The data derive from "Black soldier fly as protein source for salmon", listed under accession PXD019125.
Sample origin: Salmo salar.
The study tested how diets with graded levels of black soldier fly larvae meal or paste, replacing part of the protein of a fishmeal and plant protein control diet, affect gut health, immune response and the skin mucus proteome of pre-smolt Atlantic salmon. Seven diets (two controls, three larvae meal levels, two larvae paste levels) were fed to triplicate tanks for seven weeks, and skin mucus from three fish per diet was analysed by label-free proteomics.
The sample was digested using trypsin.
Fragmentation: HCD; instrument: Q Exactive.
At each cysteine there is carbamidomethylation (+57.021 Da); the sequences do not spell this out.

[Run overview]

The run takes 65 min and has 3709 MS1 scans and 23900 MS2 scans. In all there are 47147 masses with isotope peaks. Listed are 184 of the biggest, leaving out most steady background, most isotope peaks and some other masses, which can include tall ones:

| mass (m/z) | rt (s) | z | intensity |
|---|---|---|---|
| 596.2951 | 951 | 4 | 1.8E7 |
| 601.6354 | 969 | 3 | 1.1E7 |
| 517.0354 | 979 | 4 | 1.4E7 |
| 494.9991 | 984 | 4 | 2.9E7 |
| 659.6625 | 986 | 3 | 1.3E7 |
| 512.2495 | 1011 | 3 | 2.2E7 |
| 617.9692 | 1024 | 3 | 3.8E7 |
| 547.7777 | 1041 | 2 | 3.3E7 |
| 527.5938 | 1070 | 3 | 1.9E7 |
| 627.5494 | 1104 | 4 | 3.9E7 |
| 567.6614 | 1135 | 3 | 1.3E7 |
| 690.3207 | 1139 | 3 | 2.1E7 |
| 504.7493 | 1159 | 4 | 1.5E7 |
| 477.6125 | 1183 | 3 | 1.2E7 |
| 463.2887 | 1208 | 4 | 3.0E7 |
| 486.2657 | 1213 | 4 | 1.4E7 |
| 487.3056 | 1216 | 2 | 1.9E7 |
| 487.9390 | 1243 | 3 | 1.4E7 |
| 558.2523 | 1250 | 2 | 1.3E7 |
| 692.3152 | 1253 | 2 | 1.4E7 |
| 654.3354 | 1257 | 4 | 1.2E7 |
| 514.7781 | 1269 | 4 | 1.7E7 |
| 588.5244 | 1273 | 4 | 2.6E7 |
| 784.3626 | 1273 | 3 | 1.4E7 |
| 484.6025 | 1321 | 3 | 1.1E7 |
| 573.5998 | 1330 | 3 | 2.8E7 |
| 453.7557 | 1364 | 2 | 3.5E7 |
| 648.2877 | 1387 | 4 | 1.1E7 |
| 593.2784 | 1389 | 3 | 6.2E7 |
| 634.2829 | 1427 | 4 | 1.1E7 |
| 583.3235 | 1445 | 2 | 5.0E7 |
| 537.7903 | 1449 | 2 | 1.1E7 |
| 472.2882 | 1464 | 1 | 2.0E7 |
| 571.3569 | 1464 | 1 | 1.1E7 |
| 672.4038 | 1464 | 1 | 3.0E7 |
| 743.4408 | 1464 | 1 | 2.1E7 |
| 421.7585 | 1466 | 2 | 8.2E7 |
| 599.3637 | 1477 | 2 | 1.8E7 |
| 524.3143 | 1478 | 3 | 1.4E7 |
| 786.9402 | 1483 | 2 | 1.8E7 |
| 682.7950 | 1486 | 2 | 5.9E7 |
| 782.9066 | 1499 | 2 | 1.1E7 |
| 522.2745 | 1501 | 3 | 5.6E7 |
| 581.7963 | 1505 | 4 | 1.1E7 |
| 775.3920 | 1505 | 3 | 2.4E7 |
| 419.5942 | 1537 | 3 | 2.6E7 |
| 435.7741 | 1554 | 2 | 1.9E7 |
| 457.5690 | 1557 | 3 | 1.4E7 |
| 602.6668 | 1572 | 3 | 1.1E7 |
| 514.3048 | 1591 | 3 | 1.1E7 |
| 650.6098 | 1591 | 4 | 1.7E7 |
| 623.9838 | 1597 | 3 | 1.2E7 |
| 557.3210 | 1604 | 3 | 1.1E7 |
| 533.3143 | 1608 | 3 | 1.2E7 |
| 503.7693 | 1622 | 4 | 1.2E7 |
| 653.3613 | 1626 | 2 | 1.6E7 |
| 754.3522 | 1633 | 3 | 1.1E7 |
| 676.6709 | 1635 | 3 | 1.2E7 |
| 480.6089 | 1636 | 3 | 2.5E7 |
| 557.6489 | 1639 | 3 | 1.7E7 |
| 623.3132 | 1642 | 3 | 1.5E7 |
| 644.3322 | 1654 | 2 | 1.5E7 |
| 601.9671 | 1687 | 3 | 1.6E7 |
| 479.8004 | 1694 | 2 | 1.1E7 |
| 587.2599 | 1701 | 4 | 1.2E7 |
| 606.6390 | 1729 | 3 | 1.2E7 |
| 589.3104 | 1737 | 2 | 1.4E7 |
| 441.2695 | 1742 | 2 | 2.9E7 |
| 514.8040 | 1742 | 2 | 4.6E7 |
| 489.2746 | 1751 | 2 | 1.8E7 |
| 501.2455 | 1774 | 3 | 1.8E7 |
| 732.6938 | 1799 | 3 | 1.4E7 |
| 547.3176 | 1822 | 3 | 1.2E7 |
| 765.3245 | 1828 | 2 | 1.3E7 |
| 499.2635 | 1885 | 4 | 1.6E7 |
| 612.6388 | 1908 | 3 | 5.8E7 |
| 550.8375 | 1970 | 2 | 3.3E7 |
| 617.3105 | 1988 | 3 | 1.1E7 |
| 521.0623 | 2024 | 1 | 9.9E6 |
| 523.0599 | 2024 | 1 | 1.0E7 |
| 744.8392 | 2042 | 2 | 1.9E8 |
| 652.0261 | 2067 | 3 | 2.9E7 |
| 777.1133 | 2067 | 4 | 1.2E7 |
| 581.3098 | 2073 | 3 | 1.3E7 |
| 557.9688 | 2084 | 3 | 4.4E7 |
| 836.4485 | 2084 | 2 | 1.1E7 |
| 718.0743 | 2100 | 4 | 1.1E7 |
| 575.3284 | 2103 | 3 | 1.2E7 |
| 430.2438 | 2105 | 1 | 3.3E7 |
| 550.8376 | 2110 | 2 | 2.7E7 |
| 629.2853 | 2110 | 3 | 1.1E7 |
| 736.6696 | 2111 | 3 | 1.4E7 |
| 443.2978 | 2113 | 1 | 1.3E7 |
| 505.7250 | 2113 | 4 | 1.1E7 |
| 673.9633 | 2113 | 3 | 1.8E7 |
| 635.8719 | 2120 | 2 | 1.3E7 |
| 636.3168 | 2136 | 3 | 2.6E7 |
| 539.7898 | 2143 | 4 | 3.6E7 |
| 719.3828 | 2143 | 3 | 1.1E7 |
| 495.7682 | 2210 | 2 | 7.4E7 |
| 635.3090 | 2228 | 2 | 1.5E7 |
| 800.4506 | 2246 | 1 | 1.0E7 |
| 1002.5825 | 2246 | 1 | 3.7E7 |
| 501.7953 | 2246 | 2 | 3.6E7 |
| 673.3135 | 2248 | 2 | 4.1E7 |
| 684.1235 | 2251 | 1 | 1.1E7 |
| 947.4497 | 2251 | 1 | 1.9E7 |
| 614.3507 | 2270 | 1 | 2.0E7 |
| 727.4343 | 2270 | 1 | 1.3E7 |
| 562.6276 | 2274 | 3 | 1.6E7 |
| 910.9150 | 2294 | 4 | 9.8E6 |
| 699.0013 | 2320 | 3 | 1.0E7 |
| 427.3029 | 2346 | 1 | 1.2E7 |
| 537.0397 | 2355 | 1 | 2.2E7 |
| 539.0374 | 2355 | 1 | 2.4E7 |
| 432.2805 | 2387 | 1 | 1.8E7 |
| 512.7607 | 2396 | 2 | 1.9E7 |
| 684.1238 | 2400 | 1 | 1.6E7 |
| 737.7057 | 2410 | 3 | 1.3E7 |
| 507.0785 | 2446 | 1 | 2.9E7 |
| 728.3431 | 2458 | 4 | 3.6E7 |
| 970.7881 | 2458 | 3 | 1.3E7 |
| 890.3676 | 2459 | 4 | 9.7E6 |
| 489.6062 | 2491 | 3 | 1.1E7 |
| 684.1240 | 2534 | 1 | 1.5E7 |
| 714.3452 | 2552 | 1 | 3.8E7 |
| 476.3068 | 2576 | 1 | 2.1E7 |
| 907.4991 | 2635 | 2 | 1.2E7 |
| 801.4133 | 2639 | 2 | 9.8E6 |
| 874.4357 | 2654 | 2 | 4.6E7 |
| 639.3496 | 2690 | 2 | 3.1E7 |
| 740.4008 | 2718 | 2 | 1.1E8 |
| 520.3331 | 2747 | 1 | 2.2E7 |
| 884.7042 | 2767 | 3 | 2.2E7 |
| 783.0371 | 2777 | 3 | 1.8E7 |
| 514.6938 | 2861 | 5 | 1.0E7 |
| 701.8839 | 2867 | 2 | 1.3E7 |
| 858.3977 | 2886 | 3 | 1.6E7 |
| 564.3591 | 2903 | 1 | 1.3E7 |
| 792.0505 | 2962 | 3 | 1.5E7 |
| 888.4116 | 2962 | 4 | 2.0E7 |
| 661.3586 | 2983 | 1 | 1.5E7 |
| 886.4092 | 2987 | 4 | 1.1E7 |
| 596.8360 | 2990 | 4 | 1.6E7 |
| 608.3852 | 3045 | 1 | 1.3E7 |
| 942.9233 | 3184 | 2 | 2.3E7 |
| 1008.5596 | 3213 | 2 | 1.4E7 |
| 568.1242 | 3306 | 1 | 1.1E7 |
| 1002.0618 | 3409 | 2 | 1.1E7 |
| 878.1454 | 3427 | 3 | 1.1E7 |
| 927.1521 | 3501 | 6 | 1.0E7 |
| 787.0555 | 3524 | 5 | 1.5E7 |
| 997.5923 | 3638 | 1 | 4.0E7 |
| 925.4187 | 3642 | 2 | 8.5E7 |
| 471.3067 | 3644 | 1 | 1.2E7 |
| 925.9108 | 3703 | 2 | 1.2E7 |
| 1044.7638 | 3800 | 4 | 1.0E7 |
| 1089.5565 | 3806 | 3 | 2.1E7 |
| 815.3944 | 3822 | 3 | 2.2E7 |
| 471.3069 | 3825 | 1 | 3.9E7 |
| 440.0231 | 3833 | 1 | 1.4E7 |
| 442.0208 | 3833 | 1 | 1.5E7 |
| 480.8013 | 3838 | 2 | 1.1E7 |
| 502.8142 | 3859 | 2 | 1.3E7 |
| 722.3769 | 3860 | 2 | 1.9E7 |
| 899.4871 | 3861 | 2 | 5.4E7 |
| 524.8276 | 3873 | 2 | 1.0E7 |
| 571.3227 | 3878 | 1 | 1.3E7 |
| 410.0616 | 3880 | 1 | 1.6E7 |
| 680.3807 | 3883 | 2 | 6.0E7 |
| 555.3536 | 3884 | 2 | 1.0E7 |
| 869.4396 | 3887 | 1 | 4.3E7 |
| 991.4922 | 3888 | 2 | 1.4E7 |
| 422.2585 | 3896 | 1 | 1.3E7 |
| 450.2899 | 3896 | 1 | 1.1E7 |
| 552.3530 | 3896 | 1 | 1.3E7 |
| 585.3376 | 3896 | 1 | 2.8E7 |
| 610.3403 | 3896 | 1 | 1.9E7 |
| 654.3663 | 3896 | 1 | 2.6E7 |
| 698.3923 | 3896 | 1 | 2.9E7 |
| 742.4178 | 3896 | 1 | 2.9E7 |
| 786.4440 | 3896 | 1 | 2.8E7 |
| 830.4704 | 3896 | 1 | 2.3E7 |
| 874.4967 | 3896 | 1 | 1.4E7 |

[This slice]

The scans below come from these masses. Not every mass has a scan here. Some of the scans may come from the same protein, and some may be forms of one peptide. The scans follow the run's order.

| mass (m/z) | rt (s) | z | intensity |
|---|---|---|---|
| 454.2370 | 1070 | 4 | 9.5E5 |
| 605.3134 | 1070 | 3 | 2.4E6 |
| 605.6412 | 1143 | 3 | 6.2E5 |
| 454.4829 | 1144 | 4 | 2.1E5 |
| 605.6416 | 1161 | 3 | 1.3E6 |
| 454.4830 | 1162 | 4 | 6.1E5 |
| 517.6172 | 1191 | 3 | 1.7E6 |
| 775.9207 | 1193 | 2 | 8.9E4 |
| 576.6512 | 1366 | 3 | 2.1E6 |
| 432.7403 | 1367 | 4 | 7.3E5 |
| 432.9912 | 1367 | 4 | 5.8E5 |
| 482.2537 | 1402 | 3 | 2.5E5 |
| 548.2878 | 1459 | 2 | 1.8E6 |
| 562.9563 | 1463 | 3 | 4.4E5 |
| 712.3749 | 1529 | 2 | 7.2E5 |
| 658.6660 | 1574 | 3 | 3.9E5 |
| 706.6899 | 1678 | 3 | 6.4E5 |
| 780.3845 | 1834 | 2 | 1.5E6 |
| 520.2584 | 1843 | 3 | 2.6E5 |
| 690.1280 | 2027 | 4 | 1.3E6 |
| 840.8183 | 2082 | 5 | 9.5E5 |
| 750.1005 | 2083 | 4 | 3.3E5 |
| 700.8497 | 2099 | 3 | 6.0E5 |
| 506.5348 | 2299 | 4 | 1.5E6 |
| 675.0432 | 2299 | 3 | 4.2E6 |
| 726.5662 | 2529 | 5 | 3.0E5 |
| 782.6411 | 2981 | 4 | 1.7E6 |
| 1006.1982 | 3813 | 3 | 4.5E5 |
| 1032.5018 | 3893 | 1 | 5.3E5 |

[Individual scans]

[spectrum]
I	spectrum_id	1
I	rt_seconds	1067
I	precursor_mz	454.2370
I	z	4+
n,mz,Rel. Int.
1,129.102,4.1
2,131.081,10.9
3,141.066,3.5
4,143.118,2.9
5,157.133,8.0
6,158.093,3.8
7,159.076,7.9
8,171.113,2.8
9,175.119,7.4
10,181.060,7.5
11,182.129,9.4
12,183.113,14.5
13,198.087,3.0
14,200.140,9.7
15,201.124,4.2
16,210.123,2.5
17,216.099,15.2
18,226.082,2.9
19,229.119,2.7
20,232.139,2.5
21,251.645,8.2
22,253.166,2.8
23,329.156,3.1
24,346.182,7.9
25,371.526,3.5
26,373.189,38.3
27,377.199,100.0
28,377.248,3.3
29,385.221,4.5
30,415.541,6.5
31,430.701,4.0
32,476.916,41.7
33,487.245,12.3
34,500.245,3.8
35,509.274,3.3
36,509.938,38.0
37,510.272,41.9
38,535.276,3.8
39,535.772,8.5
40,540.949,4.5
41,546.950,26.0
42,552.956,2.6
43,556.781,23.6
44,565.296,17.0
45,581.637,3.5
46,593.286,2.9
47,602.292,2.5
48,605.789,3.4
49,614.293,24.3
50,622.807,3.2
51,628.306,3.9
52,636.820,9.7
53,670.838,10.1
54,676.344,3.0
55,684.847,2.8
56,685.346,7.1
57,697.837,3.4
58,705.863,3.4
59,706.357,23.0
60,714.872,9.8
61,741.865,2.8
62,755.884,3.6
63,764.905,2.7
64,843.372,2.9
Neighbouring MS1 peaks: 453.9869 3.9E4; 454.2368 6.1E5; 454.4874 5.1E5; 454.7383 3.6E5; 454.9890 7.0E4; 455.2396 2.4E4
Best candidate: ASQVAIDIRDNERNGR (0.99)
Protein: Macrophage-capping protein (LOC106598932, A0A1S3QZ97)
What each peak is: 377.20 -> y9+++, 510.27 -> y13+++ isotope, 476.92 -> y12+++, 373.19 -> y6++, 509.94 -> y13+++, 614.29 -> y5-NH3, 556.78 -> y9-NH3++, 706.36 -> y12-NH3++, 565.30 -> y9++, 216.10 -> SQ internal, 131.08 -> a2, 670.84 -> y11-NH3++, 714.87 -> y12++, 251.65 -> y4++, 346.18 -> y3, 159.08 -> b2, 175.12 -> y1, 685.35 -> b7, 415.54 -> y10+++, 385.22 -> DIR internal, 201.12 -> ID-CO internal, 430.70 -> y7++, 535.28 -> b10++, 500.25 -> y8-NH3++, 158.09 -> y1-NH3, 755.88 -> y13-NH3++, 141.07 -> b2-H2O, 581.64 -> y15+++, 705.86 -> y12-H2O++, 622.81 -> y10++, 329.16 -> y3-NH3, 198.09 -> SQ-H2O internal, 843.37 -> y7-NH3, 143.12 -> VA-CO internal, 171.11 -> VA internal, 229.12 -> ID internal, 232.14 -> y2

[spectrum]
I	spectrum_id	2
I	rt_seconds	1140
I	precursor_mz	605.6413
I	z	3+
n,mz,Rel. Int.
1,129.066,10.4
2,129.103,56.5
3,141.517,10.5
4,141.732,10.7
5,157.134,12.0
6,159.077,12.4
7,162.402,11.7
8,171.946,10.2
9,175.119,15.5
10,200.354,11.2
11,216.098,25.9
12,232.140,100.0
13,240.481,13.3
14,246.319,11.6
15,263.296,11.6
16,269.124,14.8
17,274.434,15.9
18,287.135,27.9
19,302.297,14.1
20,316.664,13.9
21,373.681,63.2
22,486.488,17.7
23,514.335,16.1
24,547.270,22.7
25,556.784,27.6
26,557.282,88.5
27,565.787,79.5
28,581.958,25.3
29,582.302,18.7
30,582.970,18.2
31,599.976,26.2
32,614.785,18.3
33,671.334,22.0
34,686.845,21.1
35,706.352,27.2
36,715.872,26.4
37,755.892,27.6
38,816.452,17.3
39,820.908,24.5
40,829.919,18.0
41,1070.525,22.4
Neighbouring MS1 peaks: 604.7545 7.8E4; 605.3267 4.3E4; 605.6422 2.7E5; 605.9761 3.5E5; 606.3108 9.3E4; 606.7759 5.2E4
Compared with scan 1, this peptide measures about 0.98 Da heavier. The peaks in common include that scan's b2, y1 and y2. Moved by the same mass, divided by the ion's charge: that scan's y6++ to 373.68, y9++ to 565.79.
Best candidate: ASQVAIDIRDNERN[Deamidated]GR (0.90)
Protein: Macrophage-capping protein (LOC106598932, A0A1S3QZ97)
What each peak is: 232.14 -> y2, 565.79 -> y9++, 373.68 -> y6++, 287.14 -> b3, 755.89 -> y13-H2O++, 556.78 -> y9-H2O++, 706.35 -> y12-H2O++, 216.10 -> SQ internal, 820.91 -> b15++, 671.33 -> y11-NH3++, 614.79 -> y10-NH3++, 175.12 -> y1, 269.12 -> b3-H2O, 159.08 -> b2

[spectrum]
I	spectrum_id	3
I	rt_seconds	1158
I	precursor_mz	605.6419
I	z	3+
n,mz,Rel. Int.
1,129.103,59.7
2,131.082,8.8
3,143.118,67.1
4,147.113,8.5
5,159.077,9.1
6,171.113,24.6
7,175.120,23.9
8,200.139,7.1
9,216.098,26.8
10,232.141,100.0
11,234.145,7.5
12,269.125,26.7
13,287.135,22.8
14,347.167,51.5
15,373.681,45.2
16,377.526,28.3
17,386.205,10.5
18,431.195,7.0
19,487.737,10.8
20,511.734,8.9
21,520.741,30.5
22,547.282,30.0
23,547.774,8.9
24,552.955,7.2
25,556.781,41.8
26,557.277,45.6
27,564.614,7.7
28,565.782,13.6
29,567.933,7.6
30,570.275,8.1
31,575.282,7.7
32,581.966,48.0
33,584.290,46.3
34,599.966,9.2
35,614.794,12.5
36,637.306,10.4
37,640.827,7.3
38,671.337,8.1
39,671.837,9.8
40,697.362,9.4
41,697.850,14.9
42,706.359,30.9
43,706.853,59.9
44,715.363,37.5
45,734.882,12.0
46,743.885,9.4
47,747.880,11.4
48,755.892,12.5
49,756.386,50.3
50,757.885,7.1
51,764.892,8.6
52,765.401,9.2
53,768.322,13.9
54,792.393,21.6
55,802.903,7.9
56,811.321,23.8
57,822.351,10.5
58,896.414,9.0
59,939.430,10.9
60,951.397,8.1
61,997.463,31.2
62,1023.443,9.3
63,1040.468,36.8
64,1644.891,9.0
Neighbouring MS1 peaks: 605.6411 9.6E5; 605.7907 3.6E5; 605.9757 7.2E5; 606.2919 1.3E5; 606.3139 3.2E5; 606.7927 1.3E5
Same precursor as scan 2 and at about the same time. The peaks in common include scan 2's b2, b3, y1, y2, y6++ and y9++.
Best candidate: ASQVAIDIRDNERN[Deamidated]GR (0.99)
Protein: Macrophage-capping protein (LOC106598932, A0A1S3QZ97)
What each peak is: 232.14 -> y2, 143.12 -> VA-CO internal, 706.85 -> y12-NH3++, 347.17 -> y3, 756.39 -> y13-NH3++, 581.97 -> y15+++, 557.28 -> y9-NH3++, 373.68 -> y6++, 556.78 -> y9-H2O++, 715.36 -> y12++, 706.36 -> y12-H2O++, 216.10 -> SQ internal, 269.13 -> b3-H2O, 171.11 -> VA internal, 175.12 -> y1, 287.14 -> b3, 792.39 -> b14++, 565.78 -> y9++, 755.89 -> y13-H2O++, 614.79 -> y10-NH3++, 734.88 -> b13++, 386.21 -> b4, 671.84 -> y11-NH3++ isotope, 599.97 -> parent-NH3+++, 159.08 -> b2, 131.08 -> a2, 764.89 -> y13++, 671.34 -> y11-NH3++, 552.96 -> y14+++, 431.20 -> y7++

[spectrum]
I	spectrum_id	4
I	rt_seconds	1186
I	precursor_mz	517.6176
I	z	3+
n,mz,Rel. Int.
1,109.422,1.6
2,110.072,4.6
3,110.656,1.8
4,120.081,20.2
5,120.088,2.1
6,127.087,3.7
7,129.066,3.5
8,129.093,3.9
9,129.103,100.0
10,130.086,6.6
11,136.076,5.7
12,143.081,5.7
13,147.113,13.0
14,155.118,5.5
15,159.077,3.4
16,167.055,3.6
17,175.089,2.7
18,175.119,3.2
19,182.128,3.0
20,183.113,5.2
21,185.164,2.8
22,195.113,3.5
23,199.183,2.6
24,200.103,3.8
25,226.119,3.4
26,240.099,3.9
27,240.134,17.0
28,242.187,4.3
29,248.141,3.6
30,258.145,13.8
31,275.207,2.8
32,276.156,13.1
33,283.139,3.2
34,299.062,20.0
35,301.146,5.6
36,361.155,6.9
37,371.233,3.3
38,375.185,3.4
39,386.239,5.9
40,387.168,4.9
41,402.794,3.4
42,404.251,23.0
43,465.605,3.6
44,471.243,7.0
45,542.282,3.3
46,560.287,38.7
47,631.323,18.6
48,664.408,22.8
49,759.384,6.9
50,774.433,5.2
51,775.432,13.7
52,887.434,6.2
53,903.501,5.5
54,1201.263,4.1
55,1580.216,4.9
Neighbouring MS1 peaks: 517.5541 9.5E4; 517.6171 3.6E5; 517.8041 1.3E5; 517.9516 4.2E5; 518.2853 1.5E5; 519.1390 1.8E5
Best candidate: KAAMSAAQQFIKEK (0.99)
Protein: Macrophage-capping protein (LOC106598932, A0A1S3QZ97)
What each peak is: 129.10 -> y1-H2O, 560.29 -> b6, 404.25 -> y3, 664.41 -> y5, 120.08 -> immonium F, 631.32 -> b7, 258.15 -> y2-H2O, 775.43 -> y6-NH3, 276.16 -> y2, 147.11 -> y1, 471.24 -> b5-H2O, 361.16 -> AAMS internal, 759.38 -> b8, 130.09 -> y1-NH3, 887.43 -> b9, 386.24 -> y3-H2O, 143.08 -> AA internal, 903.50 -> y7-NH3, 183.11 -> b2-NH3, 242.19 -> IK internal, 200.10 -> AQ internal, 127.09 -> b3-H2O++, 159.08 -> SA internal, 371.23 -> IKE internal, 542.28 -> b6-H2O, 182.13 -> b2-H2O

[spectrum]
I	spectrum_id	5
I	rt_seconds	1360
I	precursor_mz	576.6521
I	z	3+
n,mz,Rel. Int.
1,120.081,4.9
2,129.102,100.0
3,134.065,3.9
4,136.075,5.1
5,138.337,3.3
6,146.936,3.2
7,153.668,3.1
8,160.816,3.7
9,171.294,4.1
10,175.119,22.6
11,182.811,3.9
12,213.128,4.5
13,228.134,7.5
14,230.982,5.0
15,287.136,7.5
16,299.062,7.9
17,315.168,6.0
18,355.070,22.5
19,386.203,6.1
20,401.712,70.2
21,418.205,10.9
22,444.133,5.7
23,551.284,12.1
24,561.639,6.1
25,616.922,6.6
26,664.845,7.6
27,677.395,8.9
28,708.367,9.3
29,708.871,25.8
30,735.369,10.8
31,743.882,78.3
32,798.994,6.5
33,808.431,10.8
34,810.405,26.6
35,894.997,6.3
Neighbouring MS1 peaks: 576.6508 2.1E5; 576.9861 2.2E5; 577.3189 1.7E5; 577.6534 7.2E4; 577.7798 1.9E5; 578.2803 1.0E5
Best candidate: LKASQVAIDIRDNER (0.99)
Protein: Macrophage-capping protein (LOC106598932, A0A1S3QZ97)
What each peak is: 743.88 -> y13++, 401.71 -> y6++, 175.12 -> y1, 551.28 -> y9++, 418.21 -> y3, 735.37 -> y13-NH3++, 708.37 -> y12++, 664.85 -> y11++, 228.13 -> QV internal, 287.14 -> y2-NH3, 386.20 -> ASQV internal, 315.17 -> SQV internal

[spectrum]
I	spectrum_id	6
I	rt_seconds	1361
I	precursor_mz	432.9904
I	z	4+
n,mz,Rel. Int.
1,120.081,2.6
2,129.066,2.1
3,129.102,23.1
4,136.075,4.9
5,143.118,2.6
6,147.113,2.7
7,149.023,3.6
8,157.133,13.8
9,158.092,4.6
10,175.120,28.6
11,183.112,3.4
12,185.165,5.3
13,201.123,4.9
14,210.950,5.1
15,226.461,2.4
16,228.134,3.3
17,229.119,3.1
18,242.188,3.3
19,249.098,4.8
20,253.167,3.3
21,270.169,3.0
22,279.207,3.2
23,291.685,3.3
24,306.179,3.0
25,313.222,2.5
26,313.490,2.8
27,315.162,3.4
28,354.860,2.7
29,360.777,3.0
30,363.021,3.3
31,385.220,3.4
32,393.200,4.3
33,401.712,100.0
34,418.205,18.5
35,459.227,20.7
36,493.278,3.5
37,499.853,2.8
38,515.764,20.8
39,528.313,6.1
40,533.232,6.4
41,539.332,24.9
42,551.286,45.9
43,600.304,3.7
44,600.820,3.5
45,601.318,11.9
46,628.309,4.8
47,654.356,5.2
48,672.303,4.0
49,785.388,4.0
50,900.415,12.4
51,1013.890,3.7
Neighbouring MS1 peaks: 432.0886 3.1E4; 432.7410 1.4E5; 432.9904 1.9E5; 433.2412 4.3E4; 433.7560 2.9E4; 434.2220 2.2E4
Best candidate: LKASQVAIDIRDNER with an M+1 precursor (0.98)
Protein: Macrophage-capping protein (LOC106598932, A0A1S3QZ97)
What each peak is: 401.71 -> y6++, 551.29 -> y9++, 175.12 -> y1, 515.76 -> y8++, 459.23 -> y7++, 418.21 -> y3, 900.42 -> y7-NH3, 601.32 -> y10++ isotope, 533.23 -> y4, 528.31 -> b5, 201.12 -> ID-CO internal, 158.09 -> y1-NH3, 393.20 -> y6-NH3++, 672.30 -> y5-NH3, 785.39 -> y6-NH3, 600.82 -> y10++, 385.22 -> DIR internal, 228.13 -> QV internal, 242.19 -> b2, 229.12 -> ID internal, 313.22 -> b3

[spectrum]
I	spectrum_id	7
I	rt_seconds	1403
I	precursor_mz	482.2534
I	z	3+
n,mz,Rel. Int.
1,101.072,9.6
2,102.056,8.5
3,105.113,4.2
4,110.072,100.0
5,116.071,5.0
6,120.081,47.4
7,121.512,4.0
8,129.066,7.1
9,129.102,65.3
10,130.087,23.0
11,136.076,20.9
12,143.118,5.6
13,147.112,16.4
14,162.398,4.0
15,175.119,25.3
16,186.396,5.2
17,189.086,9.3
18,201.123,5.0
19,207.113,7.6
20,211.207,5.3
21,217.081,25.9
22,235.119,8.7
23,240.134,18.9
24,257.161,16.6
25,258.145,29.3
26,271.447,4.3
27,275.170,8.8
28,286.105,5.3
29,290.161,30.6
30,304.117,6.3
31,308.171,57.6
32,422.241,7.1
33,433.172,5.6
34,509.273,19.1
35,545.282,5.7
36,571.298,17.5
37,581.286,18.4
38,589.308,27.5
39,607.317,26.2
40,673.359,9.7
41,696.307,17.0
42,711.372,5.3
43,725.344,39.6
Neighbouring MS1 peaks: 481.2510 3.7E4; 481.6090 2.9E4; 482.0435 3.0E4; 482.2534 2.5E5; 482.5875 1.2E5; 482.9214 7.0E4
Best candidate: GIHPTTISESFQK (0.99)
Protein: T-complex protein 1 subunit delta (cct4, A0A1S3L7N1)
What each peak is: 110.07 -> immonium H, 129.10 -> y1-H2O, 308.17 -> b3, 120.08 -> immonium F, 725.34 -> y6, 290.16 -> b3-H2O, 258.15 -> y2-NH3, 589.31 -> b6-H2O, 607.32 -> b6, 217.08 -> SE internal, 130.09 -> y1-NH3, 509.27 -> y4, 257.16 -> y2-H2O, 147.11 -> y1, 101.07 -> immonium Q, 189.09 -> SE-CO internal, 275.17 -> y2, 235.12 -> HP internal, 102.06 -> immonium E, 422.24 -> y3, 143.12 -> a2, 201.12 -> IS internal

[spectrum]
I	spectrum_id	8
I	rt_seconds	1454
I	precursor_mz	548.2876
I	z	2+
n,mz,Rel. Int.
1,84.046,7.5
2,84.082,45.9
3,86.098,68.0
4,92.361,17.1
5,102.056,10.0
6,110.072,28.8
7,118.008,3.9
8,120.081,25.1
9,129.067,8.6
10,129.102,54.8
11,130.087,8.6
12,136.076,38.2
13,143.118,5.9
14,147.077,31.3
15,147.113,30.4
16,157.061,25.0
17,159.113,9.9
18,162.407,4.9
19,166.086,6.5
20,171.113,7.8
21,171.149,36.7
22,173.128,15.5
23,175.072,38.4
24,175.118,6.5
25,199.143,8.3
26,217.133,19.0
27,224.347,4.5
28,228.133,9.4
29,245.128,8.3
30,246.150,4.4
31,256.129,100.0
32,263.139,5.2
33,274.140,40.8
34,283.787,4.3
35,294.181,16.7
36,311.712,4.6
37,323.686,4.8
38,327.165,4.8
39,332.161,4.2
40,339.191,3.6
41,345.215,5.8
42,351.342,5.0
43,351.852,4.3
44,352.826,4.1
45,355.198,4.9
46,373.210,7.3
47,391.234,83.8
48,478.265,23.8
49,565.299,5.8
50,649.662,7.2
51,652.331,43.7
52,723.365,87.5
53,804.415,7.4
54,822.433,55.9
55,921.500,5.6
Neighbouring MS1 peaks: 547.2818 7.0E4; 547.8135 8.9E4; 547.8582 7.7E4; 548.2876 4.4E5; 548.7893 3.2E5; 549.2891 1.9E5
Best candidate: SSVVASSSPFK (0.99)
Protein: Macrophage-capping protein (LOC106598932, A0A1S3QZ97)
What each peak is: 256.13 -> b3-H2O, 723.37 -> y7, 391.23 -> y3, 822.43 -> y8, 129.10 -> y1-H2O, 84.08 -> immonium K-NH3, 652.33 -> y6, 274.14 -> b3, 175.07 -> b2, 171.15 -> VV-CO internal, 147.08 -> a2, 147.11 -> y1, 120.08 -> immonium F, 157.06 -> b2-H2O, 478.27 -> y4, 217.13 -> PF-CO internal, 294.18 -> y2, 130.09 -> y1-NH3, 199.14 -> VV internal, 245.13 -> PF internal, 171.11 -> VA internal, 804.42 -> y8-H2O, 373.21 -> b4, 143.12 -> VA-CO internal, 565.30 -> y5, 345.22 -> a4, 921.50 -> y9, 355.20 -> b4-H2O, 332.16 -> SPF internal

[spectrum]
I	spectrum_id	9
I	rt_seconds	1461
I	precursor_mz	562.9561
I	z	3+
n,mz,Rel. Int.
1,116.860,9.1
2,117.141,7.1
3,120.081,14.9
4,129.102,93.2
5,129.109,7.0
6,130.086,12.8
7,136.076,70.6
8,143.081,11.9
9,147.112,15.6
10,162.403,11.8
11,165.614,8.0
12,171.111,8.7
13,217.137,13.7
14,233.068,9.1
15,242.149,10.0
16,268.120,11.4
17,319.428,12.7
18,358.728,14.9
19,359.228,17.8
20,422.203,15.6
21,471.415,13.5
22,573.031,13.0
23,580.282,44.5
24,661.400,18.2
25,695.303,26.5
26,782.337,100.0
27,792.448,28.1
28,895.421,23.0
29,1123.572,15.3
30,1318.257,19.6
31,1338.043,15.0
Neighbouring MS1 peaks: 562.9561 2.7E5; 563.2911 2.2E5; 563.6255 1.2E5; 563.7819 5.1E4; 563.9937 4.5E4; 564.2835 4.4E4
Best candidate: KKGALYMISDASGSMK (0.99)
Protein: Macrophage-capping protein (LOC106598932, A0A1S3QZ97)
What each peak is: 782.34 -> y8, 129.10 -> b2++, 136.08 -> immonium Y, 580.28 -> y6, 792.45 -> b7, 695.30 -> y7, 895.42 -> y9, 661.40 -> b6, 147.11 -> y1, 422.20 -> y4, 130.09 -> y1-NH3, 242.15 -> GAL internal

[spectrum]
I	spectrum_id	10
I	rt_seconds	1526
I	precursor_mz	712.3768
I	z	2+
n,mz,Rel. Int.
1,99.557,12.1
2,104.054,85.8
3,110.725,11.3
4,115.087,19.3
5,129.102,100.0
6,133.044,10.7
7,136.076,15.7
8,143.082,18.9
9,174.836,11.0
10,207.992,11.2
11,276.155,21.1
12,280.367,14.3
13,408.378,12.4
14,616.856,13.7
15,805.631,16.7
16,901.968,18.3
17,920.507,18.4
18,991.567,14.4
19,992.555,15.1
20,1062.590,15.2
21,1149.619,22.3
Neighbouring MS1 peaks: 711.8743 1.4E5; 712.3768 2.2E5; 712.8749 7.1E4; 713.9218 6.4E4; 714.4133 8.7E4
Best candidate: AAMSAAQQFIKEK with an M+1 precursor (0.99)
Protein: Macrophage-capping protein (LOC106598932, A0A1S3QZ97)
What each peak is: 129.10 -> y1-H2O, 104.05 -> immonium M, 1149.62 -> y10, 276.16 -> y2, 115.09 -> a2, 143.08 -> b2, 920.51 -> y7, 1062.59 -> y9, 991.57 -> y8

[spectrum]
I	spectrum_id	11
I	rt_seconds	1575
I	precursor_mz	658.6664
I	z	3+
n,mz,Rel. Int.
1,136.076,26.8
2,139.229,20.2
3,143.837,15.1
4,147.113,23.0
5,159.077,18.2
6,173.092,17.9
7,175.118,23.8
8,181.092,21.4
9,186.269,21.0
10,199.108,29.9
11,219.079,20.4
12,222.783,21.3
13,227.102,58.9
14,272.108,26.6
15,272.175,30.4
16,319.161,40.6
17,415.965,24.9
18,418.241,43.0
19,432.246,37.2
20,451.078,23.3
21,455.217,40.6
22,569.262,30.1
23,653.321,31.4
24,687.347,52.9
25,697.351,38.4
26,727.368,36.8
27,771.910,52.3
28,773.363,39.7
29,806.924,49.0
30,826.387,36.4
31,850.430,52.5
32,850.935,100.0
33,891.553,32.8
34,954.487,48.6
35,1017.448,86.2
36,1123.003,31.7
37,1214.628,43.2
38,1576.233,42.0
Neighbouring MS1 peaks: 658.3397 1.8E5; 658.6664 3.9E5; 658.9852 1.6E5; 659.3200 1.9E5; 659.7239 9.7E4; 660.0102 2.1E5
Best candidate: AAMSAAQQFIKEKGYSDK with an M+1 precursor (0.90)
Protein: Macrophage-capping protein (LOC106598932, A0A1S3QZ97)
What each peak is: 850.94 -> y15++ isotope, 850.43 -> y15++, 806.92 -> y14++, 954.49 -> y8, 1214.63 -> y10, 697.35 -> y6, 727.37 -> y12-NH3++, 826.39 -> y7, 569.26 -> y5, 136.08 -> immonium Y, 147.11 -> y1

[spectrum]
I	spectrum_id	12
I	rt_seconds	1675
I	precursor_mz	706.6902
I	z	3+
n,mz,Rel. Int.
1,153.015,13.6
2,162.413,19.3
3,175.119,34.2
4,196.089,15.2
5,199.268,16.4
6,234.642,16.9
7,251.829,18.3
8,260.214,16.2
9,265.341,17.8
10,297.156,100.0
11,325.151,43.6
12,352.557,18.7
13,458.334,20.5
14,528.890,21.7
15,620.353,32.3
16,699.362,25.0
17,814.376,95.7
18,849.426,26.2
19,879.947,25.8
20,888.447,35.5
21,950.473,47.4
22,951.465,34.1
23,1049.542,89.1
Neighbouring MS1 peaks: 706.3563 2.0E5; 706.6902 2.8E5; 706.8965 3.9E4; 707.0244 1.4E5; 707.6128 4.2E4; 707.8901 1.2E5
Best candidate: QGGVASGFQHVVTNDMSVKR with an M+1 precursor (0.90)
Protein: Macrophage-capping protein (LOC106598932, A0A1S3QZ97)
What each peak is: 1049.54 -> y9, 950.47 -> y8, 325.15 -> b4-NH3, 888.45 -> y16++, 175.12 -> y1, 620.35 -> y5, 849.43 -> y7

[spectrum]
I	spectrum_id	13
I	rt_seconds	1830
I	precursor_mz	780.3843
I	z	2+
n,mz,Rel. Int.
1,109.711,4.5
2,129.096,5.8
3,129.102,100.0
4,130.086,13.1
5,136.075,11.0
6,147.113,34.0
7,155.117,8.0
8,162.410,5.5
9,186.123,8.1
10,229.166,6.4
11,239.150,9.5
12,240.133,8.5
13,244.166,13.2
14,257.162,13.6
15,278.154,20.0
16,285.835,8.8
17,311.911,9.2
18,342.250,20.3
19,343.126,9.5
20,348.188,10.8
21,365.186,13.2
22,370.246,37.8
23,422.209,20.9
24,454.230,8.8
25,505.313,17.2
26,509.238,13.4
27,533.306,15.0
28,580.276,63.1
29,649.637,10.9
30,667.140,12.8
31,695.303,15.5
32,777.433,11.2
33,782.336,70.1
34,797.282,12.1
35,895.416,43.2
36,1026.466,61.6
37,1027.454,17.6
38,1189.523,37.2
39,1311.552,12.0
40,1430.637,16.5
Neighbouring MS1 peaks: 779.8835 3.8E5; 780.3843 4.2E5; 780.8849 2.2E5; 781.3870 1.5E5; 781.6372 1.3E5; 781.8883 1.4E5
Best candidate: KGALYMISDASGSMK with an M+1 precursor (0.99)
Protein: Macrophage-capping protein (LOC106598932, A0A1S3QZ97)
What each peak is: 129.10 -> y1-H2O, 782.34 -> y8, 580.28 -> y6, 1026.47 -> y10, 895.42 -> y9, 370.25 -> b4, 1189.52 -> y11, 147.11 -> y1, 422.21 -> y4, 342.25 -> a4, 278.15 -> y2, 505.31 -> a5, 695.30 -> y7, 533.31 -> b5, 257.16 -> b3, 509.24 -> y5, 365.19 -> y3, 130.09 -> y1-NH3, 777.43 -> b7, 136.08 -> immonium Y, 239.15 -> b3-H2O, 240.13 -> b3-NH3, 186.12 -> b2, 229.17 -> a3

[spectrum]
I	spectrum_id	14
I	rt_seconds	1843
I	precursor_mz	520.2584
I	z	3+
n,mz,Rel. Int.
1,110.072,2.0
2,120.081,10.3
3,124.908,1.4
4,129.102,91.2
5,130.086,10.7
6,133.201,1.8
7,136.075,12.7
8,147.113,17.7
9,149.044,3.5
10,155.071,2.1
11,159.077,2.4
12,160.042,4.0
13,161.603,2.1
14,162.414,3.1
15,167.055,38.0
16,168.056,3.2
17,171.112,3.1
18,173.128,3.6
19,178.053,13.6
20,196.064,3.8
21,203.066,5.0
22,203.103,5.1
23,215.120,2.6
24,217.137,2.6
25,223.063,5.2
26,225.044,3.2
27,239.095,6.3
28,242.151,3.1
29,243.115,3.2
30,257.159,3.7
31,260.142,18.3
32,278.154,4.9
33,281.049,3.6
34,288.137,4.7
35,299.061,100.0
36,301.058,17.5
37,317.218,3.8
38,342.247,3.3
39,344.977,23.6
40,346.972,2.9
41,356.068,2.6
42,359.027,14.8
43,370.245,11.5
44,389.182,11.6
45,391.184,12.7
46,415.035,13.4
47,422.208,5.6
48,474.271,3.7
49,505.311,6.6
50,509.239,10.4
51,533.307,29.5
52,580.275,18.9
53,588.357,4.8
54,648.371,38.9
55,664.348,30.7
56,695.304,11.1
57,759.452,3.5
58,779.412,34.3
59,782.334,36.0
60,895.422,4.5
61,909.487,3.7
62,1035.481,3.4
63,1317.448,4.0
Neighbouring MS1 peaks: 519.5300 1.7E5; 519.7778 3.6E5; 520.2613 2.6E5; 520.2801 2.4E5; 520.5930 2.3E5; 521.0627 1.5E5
Compared with scan 9, this peptide measures about 128.09 Da lighter. Shared peaks include that scan's y1, y4, y6, y7, y8 and y9. Moved by the same mass: scan 9's b6 to 533.31 (b5 here), b7 to 664.35 (b6 here).
Best candidate: KGALYMISDASGSMK (0.99)
Protein: Macrophage-capping protein (LOC106598932, A0A1S3QZ97)
What each peak is: 129.10 -> y1-H2O, 782.33 -> y8, 664.35 -> b6, 533.31 -> b5, 580.28 -> y6, 260.14 -> y2-H2O, 147.11 -> y1, 136.08 -> immonium Y, 370.25 -> b4, 695.30 -> y7, 130.09 -> y1-NH3, 509.24 -> y5, 120.08 -> b3-H2O++, 505.31 -> a5, 422.21 -> y4, 278.15 -> y2, 895.42 -> y9, 257.16 -> b3, 342.25 -> a4, 242.15 -> GAL internal

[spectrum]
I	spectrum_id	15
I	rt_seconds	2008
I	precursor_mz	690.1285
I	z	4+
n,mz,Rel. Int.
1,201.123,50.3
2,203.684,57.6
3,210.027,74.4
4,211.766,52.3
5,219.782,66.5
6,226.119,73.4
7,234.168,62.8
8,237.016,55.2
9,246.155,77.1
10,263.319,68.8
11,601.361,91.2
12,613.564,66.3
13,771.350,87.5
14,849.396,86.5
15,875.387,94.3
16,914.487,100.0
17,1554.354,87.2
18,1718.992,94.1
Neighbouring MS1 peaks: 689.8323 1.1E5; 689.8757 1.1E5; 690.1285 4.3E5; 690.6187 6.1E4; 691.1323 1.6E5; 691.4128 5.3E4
Best candidate: no confident match

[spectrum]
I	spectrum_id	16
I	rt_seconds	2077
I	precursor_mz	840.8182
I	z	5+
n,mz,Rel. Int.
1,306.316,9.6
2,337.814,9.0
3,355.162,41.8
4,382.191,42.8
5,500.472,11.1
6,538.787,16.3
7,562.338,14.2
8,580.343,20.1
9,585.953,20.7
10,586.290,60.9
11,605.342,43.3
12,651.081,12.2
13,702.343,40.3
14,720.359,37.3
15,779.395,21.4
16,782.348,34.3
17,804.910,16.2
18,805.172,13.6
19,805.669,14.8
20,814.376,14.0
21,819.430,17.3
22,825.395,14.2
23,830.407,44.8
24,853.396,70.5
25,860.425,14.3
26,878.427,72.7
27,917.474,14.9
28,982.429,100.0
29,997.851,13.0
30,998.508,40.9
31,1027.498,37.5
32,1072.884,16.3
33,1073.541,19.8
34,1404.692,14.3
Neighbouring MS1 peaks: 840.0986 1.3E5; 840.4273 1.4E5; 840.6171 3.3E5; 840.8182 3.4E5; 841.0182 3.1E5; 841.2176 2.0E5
Best candidate: LHMVEDGAEPQELTEALGPKPSIPPGTPDDEKVDTSNRK with an M+2 precursor (0.90)
Protein: Macrophage-capping protein (LOC106598932, A0A1S3QZ97)
What each peak is: 982.43 -> b9, 878.43 -> y16++, 853.40 -> b8, 586.29 -> y16+++ isotope, 605.34 -> y5, 382.19 -> b3, 355.16 -> EPQ internal, 702.34 -> y12++, 720.36 -> y6, 782.35 -> b7, 585.95 -> y16+++, 1073.54 -> b20++, 819.43 -> y7, 538.79 -> y9++, 1072.88 -> y30+++, 825.40 -> a8, 997.85 -> y28+++

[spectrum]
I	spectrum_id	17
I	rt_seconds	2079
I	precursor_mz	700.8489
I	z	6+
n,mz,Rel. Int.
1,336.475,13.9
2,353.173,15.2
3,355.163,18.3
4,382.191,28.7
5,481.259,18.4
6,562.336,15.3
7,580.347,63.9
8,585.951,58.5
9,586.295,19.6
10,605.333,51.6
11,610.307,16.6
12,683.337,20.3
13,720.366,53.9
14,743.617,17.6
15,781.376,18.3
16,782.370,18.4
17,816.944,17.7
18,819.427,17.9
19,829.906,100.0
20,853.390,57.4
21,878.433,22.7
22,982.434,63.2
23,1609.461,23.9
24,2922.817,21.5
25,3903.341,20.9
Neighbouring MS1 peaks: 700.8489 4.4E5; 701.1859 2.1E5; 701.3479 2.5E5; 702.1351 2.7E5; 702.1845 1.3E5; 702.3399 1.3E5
Best candidate: LHMVEDGAEPQELTEALGPKPSIPPGTPDDEKVDTSNRK with an M+2 precursor (0.85)
Protein: Macrophage-capping protein (LOC106598932, A0A1S3QZ97)
What each peak is: 829.91 -> y15++, 982.43 -> b9, 585.95 -> y16+++, 853.39 -> b8, 720.37 -> y6, 605.33 -> y5, 382.19 -> b3, 878.43 -> y16++, 481.26 -> b4, 355.16 -> EPQ internal, 781.38 -> y14++, 819.43 -> y7, 610.31 -> b5

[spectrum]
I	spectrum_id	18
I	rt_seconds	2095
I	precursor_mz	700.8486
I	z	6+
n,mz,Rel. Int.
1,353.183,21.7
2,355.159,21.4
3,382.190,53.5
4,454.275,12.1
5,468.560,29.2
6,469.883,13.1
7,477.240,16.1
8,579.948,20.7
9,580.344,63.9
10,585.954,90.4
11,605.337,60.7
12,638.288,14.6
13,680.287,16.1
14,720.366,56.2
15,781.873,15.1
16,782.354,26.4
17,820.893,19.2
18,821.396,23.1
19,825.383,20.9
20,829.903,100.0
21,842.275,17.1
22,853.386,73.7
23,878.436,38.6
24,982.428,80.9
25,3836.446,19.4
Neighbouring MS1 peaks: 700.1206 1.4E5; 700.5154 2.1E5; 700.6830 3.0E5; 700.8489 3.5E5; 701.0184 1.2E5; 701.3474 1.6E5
Best candidate: LHMVEDGAEPQELTEALGPKPSIPPGTPDDEKVDTSNRK with an M+2 precursor (0.55)
Protein: Macrophage-capping protein (LOC106598932, A0A1S3QZ97), if the peptide is right
What each peak is: 829.90 -> y15++, 585.95 -> y16+++, 982.43 -> b9, 853.39 -> b8, 605.34 -> y5, 720.37 -> y6, 382.19 -> b3, 878.44 -> y16++, 468.56 -> y12+++, 782.35 -> b7, 821.40 -> y15-NH3++, 353.18 -> PPGT internal, 355.16 -> EPQ internal, 820.89 -> y15-H2O++

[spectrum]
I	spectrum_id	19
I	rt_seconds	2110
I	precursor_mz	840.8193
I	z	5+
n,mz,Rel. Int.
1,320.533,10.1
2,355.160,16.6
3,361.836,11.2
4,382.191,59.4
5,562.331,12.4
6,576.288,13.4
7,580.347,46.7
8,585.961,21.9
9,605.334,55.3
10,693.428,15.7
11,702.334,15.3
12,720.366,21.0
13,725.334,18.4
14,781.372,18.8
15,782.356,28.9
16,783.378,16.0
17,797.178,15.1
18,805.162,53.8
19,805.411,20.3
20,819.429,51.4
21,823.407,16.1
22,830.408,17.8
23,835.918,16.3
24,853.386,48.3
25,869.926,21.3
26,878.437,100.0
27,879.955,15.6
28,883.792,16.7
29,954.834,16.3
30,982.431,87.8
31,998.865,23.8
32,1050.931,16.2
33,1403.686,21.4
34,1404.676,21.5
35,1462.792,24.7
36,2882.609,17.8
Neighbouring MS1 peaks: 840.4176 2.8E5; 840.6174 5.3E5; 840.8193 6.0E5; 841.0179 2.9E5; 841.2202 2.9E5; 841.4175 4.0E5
Best candidate: LHMVEDGAEPQELTEALGPKPSIPPGTPDDEKVDTSNRK with an M+2 precursor (0.90)
Protein: Macrophage-capping protein (LOC106598932, A0A1S3QZ97)
What each peak is: 878.44 -> y16++, 982.43 -> b9, 382.19 -> b3, 605.33 -> y5, 819.43 -> y7, 853.39 -> b8, 782.36 -> b7, 585.96 -> y16+++, 1403.69 -> y12, 869.93 -> y16-NH3++, 720.37 -> y6, 781.37 -> y14++, 725.33 -> b6, 355.16 -> EPQ internal, 954.83 -> y27+++, 702.33 -> y12++

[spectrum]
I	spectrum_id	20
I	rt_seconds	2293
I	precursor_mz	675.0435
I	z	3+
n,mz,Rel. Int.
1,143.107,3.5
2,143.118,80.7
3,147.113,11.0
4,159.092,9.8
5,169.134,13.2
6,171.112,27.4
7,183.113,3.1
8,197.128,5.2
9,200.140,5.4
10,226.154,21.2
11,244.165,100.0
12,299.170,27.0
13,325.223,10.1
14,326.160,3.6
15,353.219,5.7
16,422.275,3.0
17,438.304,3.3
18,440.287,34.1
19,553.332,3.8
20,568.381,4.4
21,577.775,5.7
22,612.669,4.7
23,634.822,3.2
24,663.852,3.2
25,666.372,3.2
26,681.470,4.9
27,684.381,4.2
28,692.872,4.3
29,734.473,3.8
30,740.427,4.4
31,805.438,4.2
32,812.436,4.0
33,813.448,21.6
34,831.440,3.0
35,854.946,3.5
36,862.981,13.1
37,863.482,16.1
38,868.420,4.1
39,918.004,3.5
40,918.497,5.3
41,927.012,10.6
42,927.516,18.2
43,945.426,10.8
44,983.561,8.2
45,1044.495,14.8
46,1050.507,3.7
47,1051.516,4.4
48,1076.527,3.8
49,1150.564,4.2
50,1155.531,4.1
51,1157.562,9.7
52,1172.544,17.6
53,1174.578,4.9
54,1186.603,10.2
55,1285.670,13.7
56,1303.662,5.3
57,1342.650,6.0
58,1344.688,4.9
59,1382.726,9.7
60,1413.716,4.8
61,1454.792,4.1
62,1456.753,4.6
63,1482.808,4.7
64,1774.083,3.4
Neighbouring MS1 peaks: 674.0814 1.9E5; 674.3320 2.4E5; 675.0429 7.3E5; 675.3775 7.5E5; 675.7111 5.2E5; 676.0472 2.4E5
Best candidate: GLQVWRIENMDLKPVPK (0.99)
Protein: Macrophage-capping protein (LOC106598932, A0A1S3QZ97)
What each peak is: 244.17 -> y2, 143.12 -> a2, 440.29 -> y4, 171.11 -> b2, 299.17 -> b3, 813.45 -> y13++, 226.15 -> y2-H2O, 927.52 -> y8, 863.48 -> y14++ isotope, 169.13 -> PV-CO internal, 862.98 -> y14++, 147.11 -> y1, 927.01 -> y15++, 325.22 -> y3-H2O, 159.09 -> immonium W, 983.56 -> y16++, 1342.65 -> b11, 918.50 -> y15-NH3++, 197.13 -> PV internal, 681.47 -> y6, 740.43 -> b6, 568.38 -> y5, 918.00 -> y15-H2O++, 422.28 -> y4-H2O

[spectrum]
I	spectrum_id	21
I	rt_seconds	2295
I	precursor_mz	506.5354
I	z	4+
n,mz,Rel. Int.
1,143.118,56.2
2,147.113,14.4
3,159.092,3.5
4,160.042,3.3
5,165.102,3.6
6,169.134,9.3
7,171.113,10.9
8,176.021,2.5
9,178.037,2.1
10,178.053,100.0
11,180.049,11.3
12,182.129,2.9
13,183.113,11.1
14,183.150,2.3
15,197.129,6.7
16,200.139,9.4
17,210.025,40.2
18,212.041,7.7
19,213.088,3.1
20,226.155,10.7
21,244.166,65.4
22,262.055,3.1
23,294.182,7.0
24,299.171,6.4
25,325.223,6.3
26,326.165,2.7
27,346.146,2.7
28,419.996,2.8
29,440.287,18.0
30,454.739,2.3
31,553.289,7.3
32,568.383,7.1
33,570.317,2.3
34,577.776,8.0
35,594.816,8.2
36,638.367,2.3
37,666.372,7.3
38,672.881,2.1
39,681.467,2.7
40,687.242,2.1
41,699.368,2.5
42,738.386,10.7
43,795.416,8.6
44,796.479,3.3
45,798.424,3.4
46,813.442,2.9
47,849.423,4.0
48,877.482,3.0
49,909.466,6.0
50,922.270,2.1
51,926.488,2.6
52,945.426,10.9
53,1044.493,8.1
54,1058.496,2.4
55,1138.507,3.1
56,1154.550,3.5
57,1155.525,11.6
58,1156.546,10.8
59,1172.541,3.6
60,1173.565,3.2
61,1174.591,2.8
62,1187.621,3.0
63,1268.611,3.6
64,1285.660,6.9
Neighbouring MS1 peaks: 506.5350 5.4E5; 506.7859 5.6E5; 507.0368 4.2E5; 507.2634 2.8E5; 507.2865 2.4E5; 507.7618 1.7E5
Same neutral mass as scan 20, at another charge and at about the same time. Shared peaks include that scan's b2, b3, y1, y2, y4, y5, y6 and y13++.
Best candidate: GLQVWRIENMDLKPVPK (0.99)
Protein: Macrophage-capping protein (LOC106598932, A0A1S3QZ97)
What each peak is: 244.17 -> y2, 143.12 -> a2, 440.29 -> y4, 147.11 -> y1, 171.11 -> b2, 226.16 -> y2-H2O, 568.38 -> y5, 294.18 -> PVP internal, 299.17 -> b3, 325.22 -> y3-H2O, 159.09 -> immonium W, 813.44 -> y13++, 681.47 -> y6, 570.32 -> QVWR internal

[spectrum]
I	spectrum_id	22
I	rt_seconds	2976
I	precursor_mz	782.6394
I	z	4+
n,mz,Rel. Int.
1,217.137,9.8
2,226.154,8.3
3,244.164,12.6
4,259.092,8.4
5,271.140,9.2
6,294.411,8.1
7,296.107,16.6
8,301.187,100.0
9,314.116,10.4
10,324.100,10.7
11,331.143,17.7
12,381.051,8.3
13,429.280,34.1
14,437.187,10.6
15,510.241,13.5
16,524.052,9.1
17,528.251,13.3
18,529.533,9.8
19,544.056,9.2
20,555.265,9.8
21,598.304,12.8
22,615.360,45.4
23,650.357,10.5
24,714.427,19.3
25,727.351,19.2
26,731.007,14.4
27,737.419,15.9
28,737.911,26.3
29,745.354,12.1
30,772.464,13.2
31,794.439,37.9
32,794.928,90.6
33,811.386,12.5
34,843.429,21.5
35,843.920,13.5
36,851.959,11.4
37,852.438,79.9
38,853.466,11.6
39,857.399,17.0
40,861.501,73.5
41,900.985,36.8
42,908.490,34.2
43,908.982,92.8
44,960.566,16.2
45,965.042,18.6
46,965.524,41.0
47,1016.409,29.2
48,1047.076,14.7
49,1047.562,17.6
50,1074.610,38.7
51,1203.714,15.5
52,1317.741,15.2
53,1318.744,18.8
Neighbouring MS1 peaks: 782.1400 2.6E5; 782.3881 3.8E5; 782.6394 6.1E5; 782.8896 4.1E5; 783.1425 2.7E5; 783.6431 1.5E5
Best candidate: QAMLTAEECYILDN[Deamidated]GVDKNVFVWKGPK with an M+1 precursor (0.90)
Protein: Macrophage-capping protein (LOC106598932, A0A1S3QZ97)
What each peak is: 301.19 -> y3, 908.98 -> y16++, 794.93 -> y14++, 852.44 -> y15++, 861.50 -> y7, 615.36 -> y5, 965.52 -> y17++, 1074.61 -> y9, 429.28 -> y4, 1016.41 -> b9-H2O, 843.43 -> y15-H2O++, 714.43 -> y6, 727.35 -> b7-H2O, 1318.74 -> y11 isotope, 331.14 -> b3, 296.11 -> CY-CO internal, 960.57 -> y8, 737.42 -> y13++, 1317.74 -> y11, 843.92 -> y15-NH3++, 528.25 -> b5-NH3, 598.30 -> b6-H2O, 244.16 -> y2, 745.35 -> b7, 324.10 -> CY internal, 437.19 -> CYI internal, 650.36 -> y11-H2O++, 314.12 -> b3-NH3, 259.09 -> EE internal, 226.15 -> y2-H2O

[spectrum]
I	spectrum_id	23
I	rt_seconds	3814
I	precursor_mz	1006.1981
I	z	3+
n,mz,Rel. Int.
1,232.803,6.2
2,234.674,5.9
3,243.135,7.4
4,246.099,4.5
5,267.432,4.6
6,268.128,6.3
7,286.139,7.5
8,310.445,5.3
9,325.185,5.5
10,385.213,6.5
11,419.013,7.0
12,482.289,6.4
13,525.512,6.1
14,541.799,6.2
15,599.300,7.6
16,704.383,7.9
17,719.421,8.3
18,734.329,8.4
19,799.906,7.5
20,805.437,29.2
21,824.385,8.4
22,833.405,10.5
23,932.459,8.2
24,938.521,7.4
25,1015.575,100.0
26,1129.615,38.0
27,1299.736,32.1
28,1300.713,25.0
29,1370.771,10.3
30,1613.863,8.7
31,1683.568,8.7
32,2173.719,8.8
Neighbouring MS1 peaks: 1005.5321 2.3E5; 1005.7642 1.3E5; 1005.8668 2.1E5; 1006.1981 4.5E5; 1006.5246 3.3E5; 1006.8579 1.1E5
Best candidate: AYADALEVVPSTLAENAGLNPISTVTELR with an M+2 precursor (0.90)
Protein: T-complex protein 1 subunit delta (cct4, A0A1S3L7N1)
What each peak is: 1015.58 -> y9, 1129.62 -> y10, 1299.74 -> y12, 805.44 -> y7, 833.41 -> b8, 1370.77 -> y13, 1613.86 -> y15, 734.33 -> b7, 932.46 -> b9, 599.30 -> PSTLAE internal, 286.14 -> PST internal, 243.14 -> LE internal, 268.13 -> PST-H2O internal, 325.19 -> LNP internal

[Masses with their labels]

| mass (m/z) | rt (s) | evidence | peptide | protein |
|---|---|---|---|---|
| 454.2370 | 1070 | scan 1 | ASQVAIDIRDNERNGR | Macrophage-capping protein (A0A1S3QZ97) |
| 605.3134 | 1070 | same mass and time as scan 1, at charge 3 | ASQVAIDIRDNERNGR | Macrophage-capping protein (A0A1S3QZ97) |
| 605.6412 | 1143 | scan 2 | ASQVAIDIRDNERN[Deamidated]GR | Macrophage-capping protein (A0A1S3QZ97) |
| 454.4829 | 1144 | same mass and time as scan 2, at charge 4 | ASQVAIDIRDNERN[Deamidated]GR | Macrophage-capping protein (A0A1S3QZ97) |
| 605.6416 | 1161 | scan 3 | ASQVAIDIRDNERN[Deamidated]GR | Macrophage-capping protein (A0A1S3QZ97) |
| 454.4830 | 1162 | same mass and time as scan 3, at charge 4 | ASQVAIDIRDNERN[Deamidated]GR | Macrophage-capping protein (A0A1S3QZ97) |
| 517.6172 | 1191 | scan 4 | KAAMSAAQQFIKEK | Macrophage-capping protein (A0A1S3QZ97) |
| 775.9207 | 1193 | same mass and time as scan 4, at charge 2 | KAAMSAAQQFIKEK | Macrophage-capping protein (A0A1S3QZ97) |
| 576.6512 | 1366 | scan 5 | LKASQVAIDIRDNER | Macrophage-capping protein (A0A1S3QZ97) |
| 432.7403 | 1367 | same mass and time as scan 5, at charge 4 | LKASQVAIDIRDNER | Macrophage-capping protein (A0A1S3QZ97) |
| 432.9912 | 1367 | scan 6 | LKASQVAIDIRDNER with an M+1 precursor | Macrophage-capping protein (A0A1S3QZ97) |
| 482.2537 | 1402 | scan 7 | GIHPTTISESFQK | cct4 |
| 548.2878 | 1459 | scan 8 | SSVVASSSPFK | Macrophage-capping protein (A0A1S3QZ97) |
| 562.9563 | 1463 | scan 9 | KKGALYMISDASGSMK | Macrophage-capping protein (A0A1S3QZ97) |
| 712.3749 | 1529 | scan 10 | AAMSAAQQFIKEK with an M+1 precursor | Macrophage-capping protein (A0A1S3QZ97) |
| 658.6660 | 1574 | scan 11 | AAMSAAQQFIKEKGYSDK with an M+1 precursor | Macrophage-capping protein (A0A1S3QZ97) |
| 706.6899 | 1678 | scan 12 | QGGVASGFQHVVTNDMSVKR with an M+1 precursor | Macrophage-capping protein (A0A1S3QZ97) |
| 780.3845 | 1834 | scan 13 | KGALYMISDASGSMK with an M+1 precursor | Macrophage-capping protein (A0A1S3QZ97) |
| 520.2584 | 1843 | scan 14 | KGALYMISDASGSMK | Macrophage-capping protein (A0A1S3QZ97) |
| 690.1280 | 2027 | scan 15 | unknown | - |
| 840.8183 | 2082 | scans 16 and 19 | LHMVEDGAEPQELTEALGPKPSIPPGTPDDEKVDTSNRK with an M+2 precursor | Macrophage-capping protein (A0A1S3QZ97) |
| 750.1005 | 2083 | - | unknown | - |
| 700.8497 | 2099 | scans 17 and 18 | LHMVEDGAEPQELTEALGPKPSIPPGTPDDEKVDTSNRK with an M+2 precursor | Macrophage-capping protein (A0A1S3QZ97) |
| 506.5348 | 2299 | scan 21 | GLQVWRIENMDLKPVPK | Macrophage-capping protein (A0A1S3QZ97) |
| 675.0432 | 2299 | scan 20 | GLQVWRIENMDLKPVPK | Macrophage-capping protein (A0A1S3QZ97) |
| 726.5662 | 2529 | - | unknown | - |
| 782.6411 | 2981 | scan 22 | QAMLTAEECYILDN[Deamidated]GVDKNVFVWKGPK with an M+1 precursor | Macrophage-capping protein (A0A1S3QZ97) |
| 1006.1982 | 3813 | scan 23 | AYADALEVVPSTLAENAGLNPISTVTELR with an M+2 precursor | cct4 |
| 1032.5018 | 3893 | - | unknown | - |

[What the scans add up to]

- Scans 1, 2, 3, 4, 5, 6, 8, 9, 10, 11, 12, 13, 14, 16, 17, 19, 20, 21 and 22: 12 peptides of Macrophage-capping protein (LOC106598932, A0A1S3QZ97). These scans cover residues 15-31, 113-132, 182-199, 202-293 and 300-318 of its 720 residues. Scan 18 may belong here too.
- Scans 7 and 23: 2 peptides of T-complex protein 1 subunit delta (cct4, A0A1S3L7N1). These scans cover residues 126-138 and 452-480 of its 538 residues.